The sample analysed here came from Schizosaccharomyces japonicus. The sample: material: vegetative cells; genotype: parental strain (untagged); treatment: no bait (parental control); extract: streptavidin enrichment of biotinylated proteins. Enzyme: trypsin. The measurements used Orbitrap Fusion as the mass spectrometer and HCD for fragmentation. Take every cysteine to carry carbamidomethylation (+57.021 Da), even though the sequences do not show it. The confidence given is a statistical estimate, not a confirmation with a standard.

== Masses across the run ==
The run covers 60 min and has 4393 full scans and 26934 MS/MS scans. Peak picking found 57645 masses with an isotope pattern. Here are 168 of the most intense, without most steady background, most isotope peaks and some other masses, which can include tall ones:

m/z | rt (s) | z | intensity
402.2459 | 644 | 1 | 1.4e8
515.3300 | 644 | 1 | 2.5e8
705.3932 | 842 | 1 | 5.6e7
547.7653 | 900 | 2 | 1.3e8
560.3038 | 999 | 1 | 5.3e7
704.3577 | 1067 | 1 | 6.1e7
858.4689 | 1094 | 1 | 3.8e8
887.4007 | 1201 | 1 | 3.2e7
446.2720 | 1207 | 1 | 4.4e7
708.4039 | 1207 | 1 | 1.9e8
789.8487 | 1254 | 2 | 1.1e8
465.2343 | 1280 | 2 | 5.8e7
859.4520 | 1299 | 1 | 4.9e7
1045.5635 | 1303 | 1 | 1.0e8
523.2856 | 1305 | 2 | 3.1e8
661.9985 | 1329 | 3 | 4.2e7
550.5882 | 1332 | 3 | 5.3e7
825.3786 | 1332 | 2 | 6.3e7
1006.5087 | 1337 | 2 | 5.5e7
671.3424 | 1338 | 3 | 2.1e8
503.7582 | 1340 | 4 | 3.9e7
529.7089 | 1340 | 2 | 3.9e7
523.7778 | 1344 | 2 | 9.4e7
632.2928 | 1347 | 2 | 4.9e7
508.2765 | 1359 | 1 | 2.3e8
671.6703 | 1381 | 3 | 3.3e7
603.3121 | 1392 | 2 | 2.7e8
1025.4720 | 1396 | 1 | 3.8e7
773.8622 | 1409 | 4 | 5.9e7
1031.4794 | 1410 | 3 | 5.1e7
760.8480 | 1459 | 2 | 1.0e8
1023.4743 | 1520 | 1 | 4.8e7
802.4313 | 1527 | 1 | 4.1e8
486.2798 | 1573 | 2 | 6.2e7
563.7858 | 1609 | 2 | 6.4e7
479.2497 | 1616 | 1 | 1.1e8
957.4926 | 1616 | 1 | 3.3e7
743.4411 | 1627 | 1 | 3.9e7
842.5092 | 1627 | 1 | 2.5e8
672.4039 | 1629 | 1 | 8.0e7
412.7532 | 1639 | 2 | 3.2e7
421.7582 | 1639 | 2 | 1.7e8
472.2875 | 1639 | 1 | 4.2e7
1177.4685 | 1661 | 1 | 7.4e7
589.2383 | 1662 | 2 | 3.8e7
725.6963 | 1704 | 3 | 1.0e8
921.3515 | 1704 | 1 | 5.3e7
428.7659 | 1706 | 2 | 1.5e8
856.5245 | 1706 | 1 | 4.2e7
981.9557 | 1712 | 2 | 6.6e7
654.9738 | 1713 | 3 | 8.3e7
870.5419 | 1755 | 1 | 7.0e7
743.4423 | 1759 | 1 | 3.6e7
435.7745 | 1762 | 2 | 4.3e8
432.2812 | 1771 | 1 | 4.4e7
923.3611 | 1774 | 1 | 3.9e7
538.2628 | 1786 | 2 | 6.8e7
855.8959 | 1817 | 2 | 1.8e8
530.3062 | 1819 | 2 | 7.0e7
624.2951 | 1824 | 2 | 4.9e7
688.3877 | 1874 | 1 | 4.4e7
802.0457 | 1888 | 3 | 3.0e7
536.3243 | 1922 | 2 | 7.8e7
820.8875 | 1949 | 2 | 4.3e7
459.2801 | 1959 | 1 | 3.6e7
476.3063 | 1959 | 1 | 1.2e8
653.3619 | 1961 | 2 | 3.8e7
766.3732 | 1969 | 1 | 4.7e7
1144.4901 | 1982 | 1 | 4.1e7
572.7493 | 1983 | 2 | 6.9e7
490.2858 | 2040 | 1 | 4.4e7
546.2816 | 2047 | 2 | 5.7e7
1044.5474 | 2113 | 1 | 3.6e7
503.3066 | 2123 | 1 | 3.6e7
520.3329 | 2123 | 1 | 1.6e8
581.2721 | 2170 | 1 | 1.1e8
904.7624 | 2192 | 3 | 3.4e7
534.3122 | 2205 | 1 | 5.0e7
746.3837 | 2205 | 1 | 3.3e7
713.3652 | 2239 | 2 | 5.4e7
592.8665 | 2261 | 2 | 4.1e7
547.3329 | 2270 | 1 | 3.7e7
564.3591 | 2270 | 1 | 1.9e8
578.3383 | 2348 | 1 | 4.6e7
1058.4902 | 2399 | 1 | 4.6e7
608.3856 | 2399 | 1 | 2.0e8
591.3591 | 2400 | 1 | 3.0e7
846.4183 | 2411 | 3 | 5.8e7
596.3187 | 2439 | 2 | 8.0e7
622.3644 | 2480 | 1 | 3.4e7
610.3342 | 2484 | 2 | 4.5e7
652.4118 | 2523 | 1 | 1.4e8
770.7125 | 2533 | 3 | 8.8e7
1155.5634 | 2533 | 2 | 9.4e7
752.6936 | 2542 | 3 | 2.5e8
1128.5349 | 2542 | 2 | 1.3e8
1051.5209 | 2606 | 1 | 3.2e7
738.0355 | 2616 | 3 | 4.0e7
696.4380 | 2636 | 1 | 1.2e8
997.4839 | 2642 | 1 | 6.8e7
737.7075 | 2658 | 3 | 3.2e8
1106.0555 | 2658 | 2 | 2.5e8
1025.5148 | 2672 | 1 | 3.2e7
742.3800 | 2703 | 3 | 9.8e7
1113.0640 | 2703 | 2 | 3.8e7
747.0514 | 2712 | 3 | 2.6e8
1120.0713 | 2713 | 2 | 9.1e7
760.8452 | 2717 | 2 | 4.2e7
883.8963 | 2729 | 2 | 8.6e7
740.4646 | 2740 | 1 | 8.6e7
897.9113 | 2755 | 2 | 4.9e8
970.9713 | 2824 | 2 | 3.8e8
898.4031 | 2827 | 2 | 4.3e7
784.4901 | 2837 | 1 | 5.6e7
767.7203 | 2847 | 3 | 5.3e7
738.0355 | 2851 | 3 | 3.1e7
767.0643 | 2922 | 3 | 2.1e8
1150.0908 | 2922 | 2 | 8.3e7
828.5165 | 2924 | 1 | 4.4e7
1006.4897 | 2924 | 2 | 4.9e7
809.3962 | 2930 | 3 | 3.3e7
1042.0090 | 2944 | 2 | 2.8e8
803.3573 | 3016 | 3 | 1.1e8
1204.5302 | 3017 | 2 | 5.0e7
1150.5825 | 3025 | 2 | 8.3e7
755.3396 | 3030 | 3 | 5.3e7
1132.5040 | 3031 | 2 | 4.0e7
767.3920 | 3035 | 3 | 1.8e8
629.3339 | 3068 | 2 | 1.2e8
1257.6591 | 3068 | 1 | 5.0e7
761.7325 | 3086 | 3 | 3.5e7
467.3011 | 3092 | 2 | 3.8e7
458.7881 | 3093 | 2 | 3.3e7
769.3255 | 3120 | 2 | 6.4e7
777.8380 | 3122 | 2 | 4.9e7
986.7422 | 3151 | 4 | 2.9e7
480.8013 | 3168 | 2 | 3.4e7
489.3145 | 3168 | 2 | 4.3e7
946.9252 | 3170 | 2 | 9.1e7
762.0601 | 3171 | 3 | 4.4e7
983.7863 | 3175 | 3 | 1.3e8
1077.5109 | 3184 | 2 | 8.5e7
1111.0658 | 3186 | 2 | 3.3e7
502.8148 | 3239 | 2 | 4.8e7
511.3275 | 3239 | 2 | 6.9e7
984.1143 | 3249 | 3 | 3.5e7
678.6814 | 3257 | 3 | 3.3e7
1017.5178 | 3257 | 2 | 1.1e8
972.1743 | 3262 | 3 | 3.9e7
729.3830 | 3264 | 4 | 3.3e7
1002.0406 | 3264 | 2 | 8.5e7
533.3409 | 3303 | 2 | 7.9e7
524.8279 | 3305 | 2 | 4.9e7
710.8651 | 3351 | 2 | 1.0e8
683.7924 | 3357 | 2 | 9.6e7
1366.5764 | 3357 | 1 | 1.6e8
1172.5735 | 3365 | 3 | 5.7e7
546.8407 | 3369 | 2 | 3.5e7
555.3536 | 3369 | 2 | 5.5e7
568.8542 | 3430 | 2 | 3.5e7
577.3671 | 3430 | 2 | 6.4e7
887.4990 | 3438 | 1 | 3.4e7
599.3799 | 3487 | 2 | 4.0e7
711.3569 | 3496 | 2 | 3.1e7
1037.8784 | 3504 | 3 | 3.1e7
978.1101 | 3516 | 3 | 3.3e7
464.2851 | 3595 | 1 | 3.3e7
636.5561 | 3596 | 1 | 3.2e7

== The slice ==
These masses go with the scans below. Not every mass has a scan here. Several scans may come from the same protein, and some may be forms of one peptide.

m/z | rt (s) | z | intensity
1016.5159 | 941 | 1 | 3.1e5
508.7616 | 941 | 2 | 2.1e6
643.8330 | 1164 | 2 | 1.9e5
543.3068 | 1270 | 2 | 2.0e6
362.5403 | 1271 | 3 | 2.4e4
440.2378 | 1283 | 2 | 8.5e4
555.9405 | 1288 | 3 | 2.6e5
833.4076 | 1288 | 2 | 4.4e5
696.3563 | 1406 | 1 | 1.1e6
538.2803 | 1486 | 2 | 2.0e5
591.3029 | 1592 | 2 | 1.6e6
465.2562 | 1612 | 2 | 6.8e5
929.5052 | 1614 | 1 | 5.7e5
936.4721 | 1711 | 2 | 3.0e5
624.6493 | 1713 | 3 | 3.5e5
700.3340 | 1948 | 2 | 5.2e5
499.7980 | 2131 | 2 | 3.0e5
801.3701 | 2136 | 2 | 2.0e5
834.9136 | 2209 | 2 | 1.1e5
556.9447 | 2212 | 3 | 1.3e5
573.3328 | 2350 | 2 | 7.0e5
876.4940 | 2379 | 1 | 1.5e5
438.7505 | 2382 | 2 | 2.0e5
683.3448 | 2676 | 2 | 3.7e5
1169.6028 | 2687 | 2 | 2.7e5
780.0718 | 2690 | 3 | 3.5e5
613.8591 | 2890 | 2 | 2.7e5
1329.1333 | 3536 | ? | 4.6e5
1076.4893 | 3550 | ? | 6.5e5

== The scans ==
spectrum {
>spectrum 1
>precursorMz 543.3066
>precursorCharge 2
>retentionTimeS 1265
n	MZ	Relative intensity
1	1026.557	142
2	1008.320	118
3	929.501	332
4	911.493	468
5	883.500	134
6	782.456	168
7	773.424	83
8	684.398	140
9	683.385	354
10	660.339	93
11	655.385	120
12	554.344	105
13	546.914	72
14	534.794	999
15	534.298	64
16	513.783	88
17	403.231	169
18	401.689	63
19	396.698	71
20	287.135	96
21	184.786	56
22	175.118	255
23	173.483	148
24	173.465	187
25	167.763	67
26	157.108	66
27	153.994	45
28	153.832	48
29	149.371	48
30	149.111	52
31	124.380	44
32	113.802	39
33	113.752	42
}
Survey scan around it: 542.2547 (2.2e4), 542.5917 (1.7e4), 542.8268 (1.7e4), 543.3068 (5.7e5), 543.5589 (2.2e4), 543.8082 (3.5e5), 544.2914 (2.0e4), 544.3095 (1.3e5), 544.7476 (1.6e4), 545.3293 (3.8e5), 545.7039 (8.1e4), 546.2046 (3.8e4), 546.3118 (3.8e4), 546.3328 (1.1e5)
Best hit: RGVIQEVER
Confidence: high
Labelled peaks:
* 157.108 = y1-18
* 175.118 = y1
* 287.135 = y2-17
* 403.231 = y3
* 534.298 = parent-18^2
* 534.794 = parent-17^2
* 554.344 = b5
* 660.339 = y5
* 683.385 = b6
* 773.424 = y6
* 782.456 = b7
* 883.500 = a8
* 911.493 = b8
* 929.501 = y8

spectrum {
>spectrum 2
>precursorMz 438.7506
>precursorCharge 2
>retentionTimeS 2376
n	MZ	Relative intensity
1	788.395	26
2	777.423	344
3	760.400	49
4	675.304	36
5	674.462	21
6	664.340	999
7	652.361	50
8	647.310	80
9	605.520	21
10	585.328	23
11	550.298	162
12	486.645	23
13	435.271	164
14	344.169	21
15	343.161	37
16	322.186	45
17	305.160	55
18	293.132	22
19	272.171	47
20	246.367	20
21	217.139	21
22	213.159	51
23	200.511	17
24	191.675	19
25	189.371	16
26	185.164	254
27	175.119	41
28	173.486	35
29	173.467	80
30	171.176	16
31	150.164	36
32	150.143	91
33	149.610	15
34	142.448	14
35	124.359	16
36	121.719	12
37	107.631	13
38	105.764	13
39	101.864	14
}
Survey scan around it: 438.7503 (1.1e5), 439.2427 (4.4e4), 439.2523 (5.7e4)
Best hit: VLNDIFR
Confidence: high
Labelled peaks:
* 175.119 = y1
* 185.164 = a2
* 213.159 = b2
* 305.160 = y2-17
* 322.186 = y2
* 343.161 = int. LND
* 435.271 = y3
* 550.298 = y4
* 647.310 = y5-17
* 664.340 = y5
* 760.400 = y6-17
* 777.423 = y6

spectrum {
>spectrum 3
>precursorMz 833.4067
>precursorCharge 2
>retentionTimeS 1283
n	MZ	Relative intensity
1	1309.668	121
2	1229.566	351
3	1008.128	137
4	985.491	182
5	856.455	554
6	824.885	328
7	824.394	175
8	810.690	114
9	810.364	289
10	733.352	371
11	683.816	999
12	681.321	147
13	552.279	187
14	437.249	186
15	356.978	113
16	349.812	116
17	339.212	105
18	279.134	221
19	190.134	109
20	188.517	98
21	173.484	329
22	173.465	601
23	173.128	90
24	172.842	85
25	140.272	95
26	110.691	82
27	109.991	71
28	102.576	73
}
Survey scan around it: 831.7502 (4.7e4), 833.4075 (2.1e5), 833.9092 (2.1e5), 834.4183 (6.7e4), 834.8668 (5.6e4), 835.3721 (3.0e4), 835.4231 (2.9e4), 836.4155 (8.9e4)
Best hit: TVVHDEEPANLNEAK
Confidence: fairly high
Labelled peaks:
* 173.128 = a2
* 437.249 = b4
* 552.279 = b5
* 681.321 = b6
* 683.816 = y12^2
* 733.352 = y13^2
* 810.364 = b7
* 856.455 = y8
* 985.491 = y9
* 1229.566 = y11

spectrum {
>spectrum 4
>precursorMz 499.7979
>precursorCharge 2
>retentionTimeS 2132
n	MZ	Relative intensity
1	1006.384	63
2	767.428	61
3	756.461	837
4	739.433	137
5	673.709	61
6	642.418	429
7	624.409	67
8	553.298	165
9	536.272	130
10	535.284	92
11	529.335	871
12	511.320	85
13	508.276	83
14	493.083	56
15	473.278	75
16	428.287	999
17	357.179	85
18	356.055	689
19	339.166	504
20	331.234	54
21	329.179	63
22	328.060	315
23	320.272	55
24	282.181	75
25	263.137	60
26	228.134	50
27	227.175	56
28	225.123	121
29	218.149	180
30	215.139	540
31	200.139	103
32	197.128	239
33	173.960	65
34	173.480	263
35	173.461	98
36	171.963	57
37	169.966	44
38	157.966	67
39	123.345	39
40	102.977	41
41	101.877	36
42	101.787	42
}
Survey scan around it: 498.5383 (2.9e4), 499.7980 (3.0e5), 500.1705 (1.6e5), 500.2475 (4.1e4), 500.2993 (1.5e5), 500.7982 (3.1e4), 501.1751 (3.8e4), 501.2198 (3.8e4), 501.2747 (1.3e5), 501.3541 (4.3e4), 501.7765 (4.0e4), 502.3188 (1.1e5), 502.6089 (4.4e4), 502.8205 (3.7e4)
Best hit: ELNLTPIAK
Confidence: high
Labelled peaks:
* 200.139 = y2-18
* 215.139 = a2
* 218.149 = y2
* 225.123 = b2-18
* 228.134 = int. LN
* 282.181 = int. PIA
* 329.179 = a3
* 331.234 = y3
* 339.166 = b3-18
* 357.179 = b3
* 428.287 = y4
* 511.320 = y5-18
* 529.335 = y5
* 553.298 = b5-18
* 624.409 = y6-18
* 642.418 = y6
* 739.433 = y7-17
* 756.461 = y7

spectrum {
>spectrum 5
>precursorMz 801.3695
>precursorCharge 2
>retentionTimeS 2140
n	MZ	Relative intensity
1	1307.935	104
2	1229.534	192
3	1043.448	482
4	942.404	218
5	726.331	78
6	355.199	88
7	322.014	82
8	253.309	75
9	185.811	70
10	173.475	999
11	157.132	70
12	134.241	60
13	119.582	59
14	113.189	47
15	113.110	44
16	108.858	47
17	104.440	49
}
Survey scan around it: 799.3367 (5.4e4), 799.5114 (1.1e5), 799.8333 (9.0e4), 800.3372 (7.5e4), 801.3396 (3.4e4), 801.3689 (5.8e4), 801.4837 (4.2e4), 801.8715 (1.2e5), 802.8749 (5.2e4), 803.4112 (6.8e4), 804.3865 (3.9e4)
Best hit: ALSTWTSESAYEEK
Confidence: fairly high
Labelled peaks:
* 157.132 = a2
* 355.199 = b4-18
* 726.331 = y6
* 942.404 = y8
* 1043.448 = y9
* 1229.534 = y10

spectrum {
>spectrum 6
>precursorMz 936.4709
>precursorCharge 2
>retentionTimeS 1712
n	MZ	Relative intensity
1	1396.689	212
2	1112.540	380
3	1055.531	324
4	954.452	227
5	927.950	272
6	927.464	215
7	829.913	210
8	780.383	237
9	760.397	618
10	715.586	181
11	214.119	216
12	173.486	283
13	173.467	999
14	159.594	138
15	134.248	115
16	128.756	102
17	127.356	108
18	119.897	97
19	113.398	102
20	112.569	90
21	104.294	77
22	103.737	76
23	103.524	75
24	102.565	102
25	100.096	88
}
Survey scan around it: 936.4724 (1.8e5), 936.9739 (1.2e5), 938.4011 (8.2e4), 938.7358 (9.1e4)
Best hit: VNVYGGGVATGHPLGSSGSR
Confidence: fairly high
Labelled peaks:
* 214.119 = b2
* 760.397 = y8
* 780.383 = y17^2
* 829.913 = y18^2
* 927.464 = parent-18^2
* 927.950 = parent-17^2
* 1055.531 = y11
* 1112.540 = b12
* 1396.689 = y16

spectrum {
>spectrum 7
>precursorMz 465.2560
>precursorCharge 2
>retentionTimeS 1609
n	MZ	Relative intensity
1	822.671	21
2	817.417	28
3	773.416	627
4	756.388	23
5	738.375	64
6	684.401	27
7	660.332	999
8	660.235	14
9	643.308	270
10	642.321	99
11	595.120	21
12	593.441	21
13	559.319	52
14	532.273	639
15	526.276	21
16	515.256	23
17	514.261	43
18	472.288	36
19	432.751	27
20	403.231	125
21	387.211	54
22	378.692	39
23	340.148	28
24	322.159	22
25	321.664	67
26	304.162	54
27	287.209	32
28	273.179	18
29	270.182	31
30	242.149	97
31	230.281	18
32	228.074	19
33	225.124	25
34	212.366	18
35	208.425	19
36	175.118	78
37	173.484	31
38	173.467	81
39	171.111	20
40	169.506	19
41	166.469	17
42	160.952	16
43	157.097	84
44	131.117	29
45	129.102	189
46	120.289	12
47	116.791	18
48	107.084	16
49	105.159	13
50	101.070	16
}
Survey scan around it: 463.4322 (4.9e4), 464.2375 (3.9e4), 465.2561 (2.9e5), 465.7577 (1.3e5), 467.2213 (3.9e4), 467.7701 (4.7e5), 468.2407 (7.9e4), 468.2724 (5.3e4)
Compared with scan 1, this peptide measures about 156.10 Da lighter. Recurring here: that scan's y1, y3, y5 and y6.
Best hit: GVIQEVER
Confidence: high
Labelled peaks:
* 101.070 = imm Q
* 129.102 = a2
* 157.097 = b2
* 175.118 = y1
* 242.149 = int. IQ
* 270.182 = b3
* 304.162 = y2
* 321.664 = y5-18^2
* 322.159 = y5-17^2
* 387.211 = y6^2
* 403.231 = y3
* 514.261 = y4-18
* 532.273 = y4
* 642.321 = y5-18
* 643.308 = y5-17
* 660.332 = y5
* 756.388 = y6-17
* 773.416 = y6

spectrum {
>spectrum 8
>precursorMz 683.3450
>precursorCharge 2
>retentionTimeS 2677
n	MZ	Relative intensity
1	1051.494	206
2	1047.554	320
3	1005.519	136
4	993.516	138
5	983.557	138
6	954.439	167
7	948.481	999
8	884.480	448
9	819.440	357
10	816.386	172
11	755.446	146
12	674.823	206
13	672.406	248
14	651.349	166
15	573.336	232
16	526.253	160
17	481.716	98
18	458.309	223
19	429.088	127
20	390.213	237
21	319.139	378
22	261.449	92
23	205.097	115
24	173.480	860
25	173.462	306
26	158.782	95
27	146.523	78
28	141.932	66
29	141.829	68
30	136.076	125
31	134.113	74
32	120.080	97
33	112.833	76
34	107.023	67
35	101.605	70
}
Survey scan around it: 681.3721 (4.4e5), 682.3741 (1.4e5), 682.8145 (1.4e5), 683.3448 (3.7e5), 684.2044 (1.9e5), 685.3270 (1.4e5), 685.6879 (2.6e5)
Best hit: FGNVEM(+15.99)VDGLLR
Confidence: high
Labelled peaks:
* 120.080 = imm F
* 205.097 = b2
* 319.139 = b3
* 458.309 = y4
* 573.336 = y5
* 651.349 = parent-64^2
* 672.406 = y6
* 755.446 = y7-64
* 819.440 = y7
* 884.480 = y8-64
* 948.481 = y8
* 983.557 = y9-64
* 1047.554 = y9

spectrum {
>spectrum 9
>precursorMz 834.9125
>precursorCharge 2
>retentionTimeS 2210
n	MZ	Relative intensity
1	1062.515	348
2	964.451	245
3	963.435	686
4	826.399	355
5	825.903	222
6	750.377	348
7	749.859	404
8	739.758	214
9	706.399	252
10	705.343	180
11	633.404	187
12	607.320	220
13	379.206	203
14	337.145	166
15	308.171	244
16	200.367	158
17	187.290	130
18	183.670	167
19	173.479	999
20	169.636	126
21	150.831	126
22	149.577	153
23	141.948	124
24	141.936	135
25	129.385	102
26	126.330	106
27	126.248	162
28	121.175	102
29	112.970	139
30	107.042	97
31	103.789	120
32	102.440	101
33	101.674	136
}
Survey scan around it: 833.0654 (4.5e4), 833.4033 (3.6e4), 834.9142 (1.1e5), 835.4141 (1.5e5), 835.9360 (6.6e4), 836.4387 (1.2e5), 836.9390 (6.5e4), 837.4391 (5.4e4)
Best hit: LGHADLVEEVSSAGER
Confidence: fairly high
Labelled peaks:
* 308.171 = b3
* 379.206 = b4
* 607.320 = b6
* 705.343 = y7
* 706.399 = b7
* 749.859 = y14^2
* 825.903 = parent-18^2
* 826.399 = parent-17^2
* 963.435 = y9
* 1062.515 = y10

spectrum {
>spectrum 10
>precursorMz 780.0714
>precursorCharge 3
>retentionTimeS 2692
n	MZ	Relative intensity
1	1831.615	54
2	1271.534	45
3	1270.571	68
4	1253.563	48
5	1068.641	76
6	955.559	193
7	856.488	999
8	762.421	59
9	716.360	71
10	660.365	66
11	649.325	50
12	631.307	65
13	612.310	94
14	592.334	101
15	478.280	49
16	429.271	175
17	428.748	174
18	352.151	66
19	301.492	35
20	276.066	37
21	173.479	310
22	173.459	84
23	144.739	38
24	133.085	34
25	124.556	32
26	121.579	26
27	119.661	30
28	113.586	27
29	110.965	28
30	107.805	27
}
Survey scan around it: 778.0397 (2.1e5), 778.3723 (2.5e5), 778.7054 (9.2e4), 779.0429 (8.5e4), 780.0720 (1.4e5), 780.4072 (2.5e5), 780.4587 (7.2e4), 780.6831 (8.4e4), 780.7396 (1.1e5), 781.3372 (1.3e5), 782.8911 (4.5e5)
Best hit: AQAAQAANAQESEIVPVEVSLGR
Confidence: low
Labelled peaks:
* 428.748 = y8^2
* 478.280 = y9^2
* 612.310 = b7
* 660.365 = y6
* 856.488 = y8
* 955.559 = y9
* 1068.641 = y10
* 1270.571 = b13

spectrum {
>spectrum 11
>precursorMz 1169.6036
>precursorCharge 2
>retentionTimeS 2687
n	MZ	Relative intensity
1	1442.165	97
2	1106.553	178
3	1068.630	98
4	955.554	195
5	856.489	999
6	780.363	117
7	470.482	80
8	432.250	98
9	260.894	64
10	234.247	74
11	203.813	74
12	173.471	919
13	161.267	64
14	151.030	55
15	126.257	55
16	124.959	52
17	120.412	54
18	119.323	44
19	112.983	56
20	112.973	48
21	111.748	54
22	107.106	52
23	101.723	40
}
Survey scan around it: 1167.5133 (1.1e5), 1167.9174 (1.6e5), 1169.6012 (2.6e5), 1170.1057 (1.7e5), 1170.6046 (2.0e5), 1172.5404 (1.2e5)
Best hit: AQAAQAANAQESEIVPVEVSLGR
Confidence: low
Labelled peaks:
* 432.250 = y4
* 780.363 = b9-17
* 856.489 = y8
* 955.554 = y9
* 1068.630 = y10

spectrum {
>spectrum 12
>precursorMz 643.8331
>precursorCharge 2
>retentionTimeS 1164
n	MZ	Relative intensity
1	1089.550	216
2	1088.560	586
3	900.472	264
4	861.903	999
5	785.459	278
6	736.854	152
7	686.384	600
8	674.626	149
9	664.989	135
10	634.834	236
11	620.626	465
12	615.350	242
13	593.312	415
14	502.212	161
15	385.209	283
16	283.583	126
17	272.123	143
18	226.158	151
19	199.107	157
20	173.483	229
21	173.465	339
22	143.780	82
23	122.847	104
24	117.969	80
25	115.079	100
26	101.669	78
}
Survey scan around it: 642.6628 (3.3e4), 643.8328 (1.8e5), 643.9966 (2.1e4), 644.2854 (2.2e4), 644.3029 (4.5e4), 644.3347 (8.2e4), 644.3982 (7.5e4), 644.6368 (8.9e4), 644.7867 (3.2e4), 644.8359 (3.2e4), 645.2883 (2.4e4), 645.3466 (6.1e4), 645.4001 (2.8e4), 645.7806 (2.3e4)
Best hit: TPSTDVAAAGTAPK
Confidence: fairly high
Labelled peaks:
* 199.107 = b2
* 226.158 = y2-18
* 502.212 = b5
* 593.312 = y13^2
* 615.350 = y7
* 634.834 = parent-18^2
* 686.384 = y8
* 785.459 = y9
* 900.472 = y10
* 1088.560 = y12

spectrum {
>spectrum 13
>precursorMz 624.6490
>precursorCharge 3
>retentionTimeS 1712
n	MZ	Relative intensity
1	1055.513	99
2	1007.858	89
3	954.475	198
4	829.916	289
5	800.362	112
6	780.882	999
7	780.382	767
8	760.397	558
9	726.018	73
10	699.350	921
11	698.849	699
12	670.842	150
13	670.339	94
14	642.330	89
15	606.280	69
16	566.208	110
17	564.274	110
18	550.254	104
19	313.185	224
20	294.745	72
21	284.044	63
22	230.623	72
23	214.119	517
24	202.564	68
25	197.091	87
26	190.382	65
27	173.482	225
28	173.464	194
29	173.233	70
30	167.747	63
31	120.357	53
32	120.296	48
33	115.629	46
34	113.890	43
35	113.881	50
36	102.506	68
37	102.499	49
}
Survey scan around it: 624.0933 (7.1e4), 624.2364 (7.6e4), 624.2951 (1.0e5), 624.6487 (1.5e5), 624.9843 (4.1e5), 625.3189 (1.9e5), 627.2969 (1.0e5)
The same neutral mass as scan 6, in a different charge state and at about the same time. The peaks in common include that scan's b2, y8, y17^2 and y18^2.
Best hit: VNVYGGGVATGHPLGSSGSR
Confidence: fairly high
Labelled peaks:
* 197.091 = b2-17
* 214.119 = b2
* 313.185 = b3
* 550.254 = y6
* 670.339 = y15^2
* 670.842 = y15^2 13C
* 698.849 = y16^2
* 699.350 = y16^2 13C
* 760.397 = y8
* 780.382 = y17^2
* 780.882 = y17^2 13C
* 829.916 = y18^2
* 954.475 = y10

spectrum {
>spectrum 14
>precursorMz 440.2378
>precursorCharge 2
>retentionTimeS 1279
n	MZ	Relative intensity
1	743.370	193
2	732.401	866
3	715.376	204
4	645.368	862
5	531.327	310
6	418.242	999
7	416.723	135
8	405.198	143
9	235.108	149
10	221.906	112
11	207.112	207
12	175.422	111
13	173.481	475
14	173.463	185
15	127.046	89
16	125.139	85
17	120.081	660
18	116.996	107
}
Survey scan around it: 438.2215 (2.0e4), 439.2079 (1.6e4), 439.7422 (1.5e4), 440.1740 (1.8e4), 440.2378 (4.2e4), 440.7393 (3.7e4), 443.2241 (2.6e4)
Best hit: FSNITAAR
Confidence: high
Labelled peaks:
* 120.081 = imm F
* 207.112 = a2
* 235.108 = b2
* 418.242 = y4
* 531.327 = y5
* 645.368 = y6
* 715.376 = y7-17
* 732.401 = y7

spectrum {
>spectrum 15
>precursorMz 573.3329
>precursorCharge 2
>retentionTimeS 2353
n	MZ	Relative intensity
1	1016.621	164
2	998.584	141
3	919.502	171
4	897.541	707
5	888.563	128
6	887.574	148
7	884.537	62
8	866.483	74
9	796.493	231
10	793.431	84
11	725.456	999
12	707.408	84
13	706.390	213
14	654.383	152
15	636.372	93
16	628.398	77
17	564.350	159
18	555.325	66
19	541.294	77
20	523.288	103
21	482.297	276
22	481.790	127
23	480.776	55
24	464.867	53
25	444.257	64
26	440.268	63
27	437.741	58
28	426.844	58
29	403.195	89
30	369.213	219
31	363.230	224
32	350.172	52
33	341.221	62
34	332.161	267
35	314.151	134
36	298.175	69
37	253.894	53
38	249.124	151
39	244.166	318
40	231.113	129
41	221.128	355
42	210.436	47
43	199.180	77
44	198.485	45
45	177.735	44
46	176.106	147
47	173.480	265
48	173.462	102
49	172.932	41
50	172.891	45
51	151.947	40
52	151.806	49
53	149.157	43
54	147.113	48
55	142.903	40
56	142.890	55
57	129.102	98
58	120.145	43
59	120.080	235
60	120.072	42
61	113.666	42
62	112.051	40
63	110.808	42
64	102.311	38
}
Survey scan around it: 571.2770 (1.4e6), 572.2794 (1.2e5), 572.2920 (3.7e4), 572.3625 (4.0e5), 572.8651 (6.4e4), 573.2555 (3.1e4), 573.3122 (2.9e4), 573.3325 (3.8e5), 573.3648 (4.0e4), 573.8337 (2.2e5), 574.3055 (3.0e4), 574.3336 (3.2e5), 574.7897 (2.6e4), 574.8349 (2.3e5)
Best hit: FTTAPSLAIPK
Confidence: high
Labelled peaks:
* 120.080 = imm F
* 129.102 = y1-18
* 147.113 = y1
* 221.128 = a2
* 231.113 = b2-18
* 244.166 = y2
* 249.124 = b2
* 298.175 = int. PSL
* 332.161 = b3-18
* 350.172 = b3
* 363.230 = y7^2
* 369.213 = int. APSL
* 403.195 = b4-18
* 440.268 = y9-18^2
* 482.297 = int. PSLAI
* 628.398 = y6
* 725.456 = y7
* 796.493 = y8
* 897.541 = y9
* 998.584 = y10

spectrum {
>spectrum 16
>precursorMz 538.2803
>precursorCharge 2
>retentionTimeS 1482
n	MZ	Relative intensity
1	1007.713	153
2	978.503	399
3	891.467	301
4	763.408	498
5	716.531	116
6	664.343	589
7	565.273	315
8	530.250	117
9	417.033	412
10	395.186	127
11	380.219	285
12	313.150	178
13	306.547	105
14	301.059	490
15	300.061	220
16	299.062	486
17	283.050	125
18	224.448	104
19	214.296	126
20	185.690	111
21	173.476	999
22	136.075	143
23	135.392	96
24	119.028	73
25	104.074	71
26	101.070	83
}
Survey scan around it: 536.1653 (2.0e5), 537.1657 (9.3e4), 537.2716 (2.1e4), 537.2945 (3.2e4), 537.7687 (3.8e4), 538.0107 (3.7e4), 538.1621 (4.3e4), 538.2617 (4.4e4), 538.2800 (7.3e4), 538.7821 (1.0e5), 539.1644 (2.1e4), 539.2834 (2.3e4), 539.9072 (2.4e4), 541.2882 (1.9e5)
Best hit: PSQVVFQDR
Confidence: high
Labelled peaks:
* 101.070 = imm Q
* 313.150 = b3
* 565.273 = y4
* 664.343 = y5
* 763.408 = y6
* 891.467 = y7
* 978.503 = y8

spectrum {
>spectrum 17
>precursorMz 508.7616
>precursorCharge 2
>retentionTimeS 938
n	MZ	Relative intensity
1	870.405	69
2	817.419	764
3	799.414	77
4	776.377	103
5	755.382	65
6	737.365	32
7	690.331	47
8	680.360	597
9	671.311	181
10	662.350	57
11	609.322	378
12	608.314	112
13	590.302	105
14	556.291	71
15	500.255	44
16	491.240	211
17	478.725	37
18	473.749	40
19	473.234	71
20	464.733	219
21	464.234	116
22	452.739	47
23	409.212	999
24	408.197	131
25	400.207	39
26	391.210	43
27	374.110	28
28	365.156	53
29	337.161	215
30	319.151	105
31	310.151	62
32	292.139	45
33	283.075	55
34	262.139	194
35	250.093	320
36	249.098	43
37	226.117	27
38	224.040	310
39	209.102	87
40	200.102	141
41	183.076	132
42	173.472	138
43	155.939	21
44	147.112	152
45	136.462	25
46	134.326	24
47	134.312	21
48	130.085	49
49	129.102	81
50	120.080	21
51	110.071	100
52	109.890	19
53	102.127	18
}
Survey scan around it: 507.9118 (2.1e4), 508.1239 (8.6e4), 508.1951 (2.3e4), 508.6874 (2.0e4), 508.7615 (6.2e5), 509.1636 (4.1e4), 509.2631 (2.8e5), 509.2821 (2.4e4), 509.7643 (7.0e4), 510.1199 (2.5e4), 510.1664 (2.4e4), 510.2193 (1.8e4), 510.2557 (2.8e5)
Best hit: AQHATVFDK
Confidence: high
Labelled peaks:
* 110.071 = imm H
* 120.080 = imm F
* 129.102 = y1-18
* 130.085 = y1-17
* 147.112 = y1
* 183.076 = b2-17
* 200.102 = b2
* 209.102 = int. HA
* 262.139 = y2
* 292.139 = int. HAT-18
* 310.151 = int. HAT
* 319.151 = b3-18
* 337.161 = b3
* 400.207 = y7-18^2
* 408.197 = b4
* 409.212 = y3
* 464.234 = y8-18^2
* 464.733 = y8-17^2
* 491.240 = b5-18
* 590.302 = b6-18
* 608.314 = b6
* 609.322 = y5
* 662.350 = y6-18
* 680.360 = y6
* 737.365 = b7-18
* 755.382 = b7
* 799.414 = y7-18
* 817.419 = y7
* 870.405 = b8

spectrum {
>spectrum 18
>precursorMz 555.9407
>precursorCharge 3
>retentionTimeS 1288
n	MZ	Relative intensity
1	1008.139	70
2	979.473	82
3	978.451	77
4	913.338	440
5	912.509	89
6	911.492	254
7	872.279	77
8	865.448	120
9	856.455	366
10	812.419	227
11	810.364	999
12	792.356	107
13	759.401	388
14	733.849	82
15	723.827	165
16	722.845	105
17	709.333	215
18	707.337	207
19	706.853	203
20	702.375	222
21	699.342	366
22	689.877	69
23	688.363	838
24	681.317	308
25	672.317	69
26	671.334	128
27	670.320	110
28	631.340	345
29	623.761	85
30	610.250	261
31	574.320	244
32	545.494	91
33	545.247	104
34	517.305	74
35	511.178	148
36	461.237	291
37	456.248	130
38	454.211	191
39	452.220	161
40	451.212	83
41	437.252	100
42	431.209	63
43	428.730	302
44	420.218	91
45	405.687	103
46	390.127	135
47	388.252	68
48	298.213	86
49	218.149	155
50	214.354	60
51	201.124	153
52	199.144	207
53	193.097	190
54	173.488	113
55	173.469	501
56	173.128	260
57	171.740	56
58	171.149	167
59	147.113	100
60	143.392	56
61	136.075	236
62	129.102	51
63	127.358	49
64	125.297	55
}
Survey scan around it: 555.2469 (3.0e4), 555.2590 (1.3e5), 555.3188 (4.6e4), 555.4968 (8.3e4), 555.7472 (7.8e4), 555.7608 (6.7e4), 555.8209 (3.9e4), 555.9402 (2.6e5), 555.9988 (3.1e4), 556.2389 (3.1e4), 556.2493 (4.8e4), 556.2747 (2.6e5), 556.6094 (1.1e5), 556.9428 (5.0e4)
The same neutral mass as scan 3, in a different charge state and at about the same time. Recurring here: that scan's b4, b6, b7 and y8.
Best hit: TVVHDEEPANLNEAK
Confidence: high
Labelled peaks:
* 129.102 = y1-18
* 147.113 = y1
* 171.149 = int. VV-28
* 173.128 = a2
* 199.144 = int. VV
* 201.124 = b2
* 218.149 = y2
* 405.687 = b7^2
* 420.218 = y8-17^2
* 428.730 = y8^2
* 437.252 = b4
* 454.211 = b8^2
* 461.237 = y4
* 511.178 = int. HDEE
* 574.320 = y5
* 671.334 = y6-17
* 681.317 = b6
* 688.363 = y6
* 759.401 = y7
* 792.356 = b7-18
* 810.364 = b7
* 856.455 = y8
* 978.451 = b9

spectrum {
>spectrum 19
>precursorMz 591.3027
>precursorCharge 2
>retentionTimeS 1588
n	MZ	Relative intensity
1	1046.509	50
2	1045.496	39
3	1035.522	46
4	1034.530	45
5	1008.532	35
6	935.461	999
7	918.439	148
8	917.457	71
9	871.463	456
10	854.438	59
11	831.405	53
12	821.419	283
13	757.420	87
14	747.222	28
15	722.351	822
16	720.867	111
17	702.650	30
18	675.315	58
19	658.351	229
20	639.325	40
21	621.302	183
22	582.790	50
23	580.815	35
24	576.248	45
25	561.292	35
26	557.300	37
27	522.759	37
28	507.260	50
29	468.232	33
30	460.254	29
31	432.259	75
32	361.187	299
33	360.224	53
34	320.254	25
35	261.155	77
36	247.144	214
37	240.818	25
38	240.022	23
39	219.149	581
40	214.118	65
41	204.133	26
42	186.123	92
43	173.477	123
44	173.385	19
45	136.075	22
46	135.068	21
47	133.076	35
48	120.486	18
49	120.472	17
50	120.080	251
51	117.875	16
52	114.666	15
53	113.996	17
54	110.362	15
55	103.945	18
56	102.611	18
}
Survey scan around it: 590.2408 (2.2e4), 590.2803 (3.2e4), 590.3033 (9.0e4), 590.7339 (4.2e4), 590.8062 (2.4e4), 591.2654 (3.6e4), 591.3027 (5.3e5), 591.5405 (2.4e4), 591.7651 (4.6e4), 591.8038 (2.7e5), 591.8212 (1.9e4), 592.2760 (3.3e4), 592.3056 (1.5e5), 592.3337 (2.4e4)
Best hit: FVNVTNM(+15.99)VGGK
Confidence: high
Labelled peaks:
* 120.080 = imm F
* 186.123 = y2-18
* 204.133 = y2
* 214.118 = int. VN
* 219.149 = a2
* 247.144 = b2
* 261.155 = y3
* 360.224 = y4
* 361.187 = b3
* 432.259 = a4
* 460.254 = b4
* 468.232 = y9^2
* 507.260 = y5
* 557.300 = y6-64
* 582.790 = parent-17^2
* 621.302 = y6
* 658.351 = y7-64
* 722.351 = y7
* 757.420 = y8-64
* 821.419 = y8
* 871.463 = y9-64
* 917.457 = y9-18
* 918.439 = y9-17
* 935.461 = y9
* 1034.530 = y10

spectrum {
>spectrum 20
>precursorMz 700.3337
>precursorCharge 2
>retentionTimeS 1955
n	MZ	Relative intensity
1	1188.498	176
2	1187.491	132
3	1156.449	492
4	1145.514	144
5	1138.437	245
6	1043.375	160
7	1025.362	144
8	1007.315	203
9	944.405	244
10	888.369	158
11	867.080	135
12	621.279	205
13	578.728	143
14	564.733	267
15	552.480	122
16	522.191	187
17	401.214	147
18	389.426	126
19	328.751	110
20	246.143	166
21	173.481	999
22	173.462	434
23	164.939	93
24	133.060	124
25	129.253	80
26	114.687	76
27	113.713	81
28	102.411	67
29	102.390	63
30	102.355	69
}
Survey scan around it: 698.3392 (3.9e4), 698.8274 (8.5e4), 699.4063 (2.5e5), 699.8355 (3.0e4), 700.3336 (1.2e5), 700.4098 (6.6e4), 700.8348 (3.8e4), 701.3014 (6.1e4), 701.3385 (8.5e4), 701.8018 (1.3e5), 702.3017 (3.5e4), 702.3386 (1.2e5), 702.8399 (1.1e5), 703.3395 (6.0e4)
Best hit: IVGWGDGAQDPER
Confidence: fairly high
Labelled peaks:
* 401.214 = y3
* 944.405 = y9
* 1187.491 = y11
* 1188.498 = y11 13C

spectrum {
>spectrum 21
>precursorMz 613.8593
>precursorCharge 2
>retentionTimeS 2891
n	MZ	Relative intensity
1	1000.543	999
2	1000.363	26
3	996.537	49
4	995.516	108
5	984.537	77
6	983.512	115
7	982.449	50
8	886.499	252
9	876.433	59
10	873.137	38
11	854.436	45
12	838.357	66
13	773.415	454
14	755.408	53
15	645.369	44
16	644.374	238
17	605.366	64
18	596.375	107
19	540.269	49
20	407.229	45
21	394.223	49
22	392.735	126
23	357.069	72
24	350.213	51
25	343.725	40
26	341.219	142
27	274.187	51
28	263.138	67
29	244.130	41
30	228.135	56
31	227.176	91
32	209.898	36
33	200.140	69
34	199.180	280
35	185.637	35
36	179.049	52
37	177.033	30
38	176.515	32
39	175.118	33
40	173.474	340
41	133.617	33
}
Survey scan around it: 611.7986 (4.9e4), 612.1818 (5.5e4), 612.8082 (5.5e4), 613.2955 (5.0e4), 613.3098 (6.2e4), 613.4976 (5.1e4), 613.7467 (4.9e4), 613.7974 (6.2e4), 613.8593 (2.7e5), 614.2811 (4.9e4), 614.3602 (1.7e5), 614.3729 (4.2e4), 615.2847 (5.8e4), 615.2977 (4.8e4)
Best hit: LINLEQELVR
Confidence: high
Labelled peaks:
* 175.118 = y1
* 199.180 = a2
* 200.140 = int. IN-28
* 227.176 = b2
* 228.135 = int. IN
* 274.187 = y2
* 341.219 = b3
* 644.374 = y5
* 755.408 = y6-18
* 773.415 = y6
* 886.499 = y7
* 983.512 = y8-17
* 1000.543 = y8

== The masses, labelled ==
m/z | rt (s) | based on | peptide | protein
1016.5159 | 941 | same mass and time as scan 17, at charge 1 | AQHATVFDK | rps25
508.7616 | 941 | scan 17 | AQHATVFDK | rps25
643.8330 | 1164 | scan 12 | TPSTDVAAAGTAPK | nxt3
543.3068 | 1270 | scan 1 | RGVIQEVER | rps25
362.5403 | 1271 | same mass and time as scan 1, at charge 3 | RGVIQEVER | rps25
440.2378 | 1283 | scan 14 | FSNITAAR | cct4
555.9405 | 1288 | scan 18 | TVVHDEEPANLNEAK | erg10
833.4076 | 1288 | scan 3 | TVVHDEEPANLNEAK | erg10
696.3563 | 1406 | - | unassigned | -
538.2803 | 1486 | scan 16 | PSQVVFQDR | cct4
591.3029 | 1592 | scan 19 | FVNVTNM(+15.99)VGGK | 40S ribosomal protein S30 (B6K095)
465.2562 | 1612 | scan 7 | GVIQEVER | rps25
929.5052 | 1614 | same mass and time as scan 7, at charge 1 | GVIQEVER | rps25
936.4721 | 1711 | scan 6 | VNVYGGGVATGHPLGSSGSR | erg10
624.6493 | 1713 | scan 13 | VNVYGGGVATGHPLGSSGSR | erg10
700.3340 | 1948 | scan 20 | IVGWGDGAQDPER | erg10
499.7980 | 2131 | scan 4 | ELNLTPIAK | erg10
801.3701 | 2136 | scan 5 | ALSTWTSESAYEEK | pil1
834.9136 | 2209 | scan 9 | LGHADLVEEVSSAGER | cct4
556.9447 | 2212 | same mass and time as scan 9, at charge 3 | LGHADLVEEVSSAGER | cct4
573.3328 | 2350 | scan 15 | FTTAPSLAIPK | erg10
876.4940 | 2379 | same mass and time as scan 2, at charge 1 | VLNDIFR | nxt3
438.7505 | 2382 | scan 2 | VLNDIFR | nxt3
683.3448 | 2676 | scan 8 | FGNVEM(+15.99)VDGLLR | erg10
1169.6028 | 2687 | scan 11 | AQAAQAANAQESEIVPVEVSLGR (uncertain) | erg10, if the peptide is right
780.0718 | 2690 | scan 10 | AQAAQAANAQESEIVPVEVSLGR (uncertain) | erg10, if the peptide is right
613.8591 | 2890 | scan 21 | LINLEQELVR | pil1
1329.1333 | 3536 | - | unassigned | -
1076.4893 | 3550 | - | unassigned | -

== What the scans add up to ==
- Scans 1, 7 and 17: 3 peptides of 40S ribosomal protein S25 (rps25, B6K7G2). These scans cover residues 16-24 and 66-74 of its 90 residues.
- Scans 2 and 12: 2 peptides of Ubiquitin protease cofactor (nxt3, B6K0U8). These scans cover residues 113-119 and 171-184 of its 438 residues.
- Scans 3, 4, 6, 8, 13, 15, 18 and 20: 6 peptides of acetyl-CoA C-acetyltransferase (erg10, B6JVK0). These scans cover residues 136-147, 216-230, 269-301 and 340-359 of its 395 residues. Scans 10 and 11 may belong here too.
- Scans 5 and 21: 2 peptides of Protein kinase inhibitor (pil1, B6K0R7). These scans cover residues 168-177 and 259-272 of its 360 residues.
- Scans 9, 14 and 16: 3 peptides of T-complex protein 1 subunit delta (cct4, B6K5Z6). These scans cover residues 6-14, 22-29 and 345-360 of its 527 residues.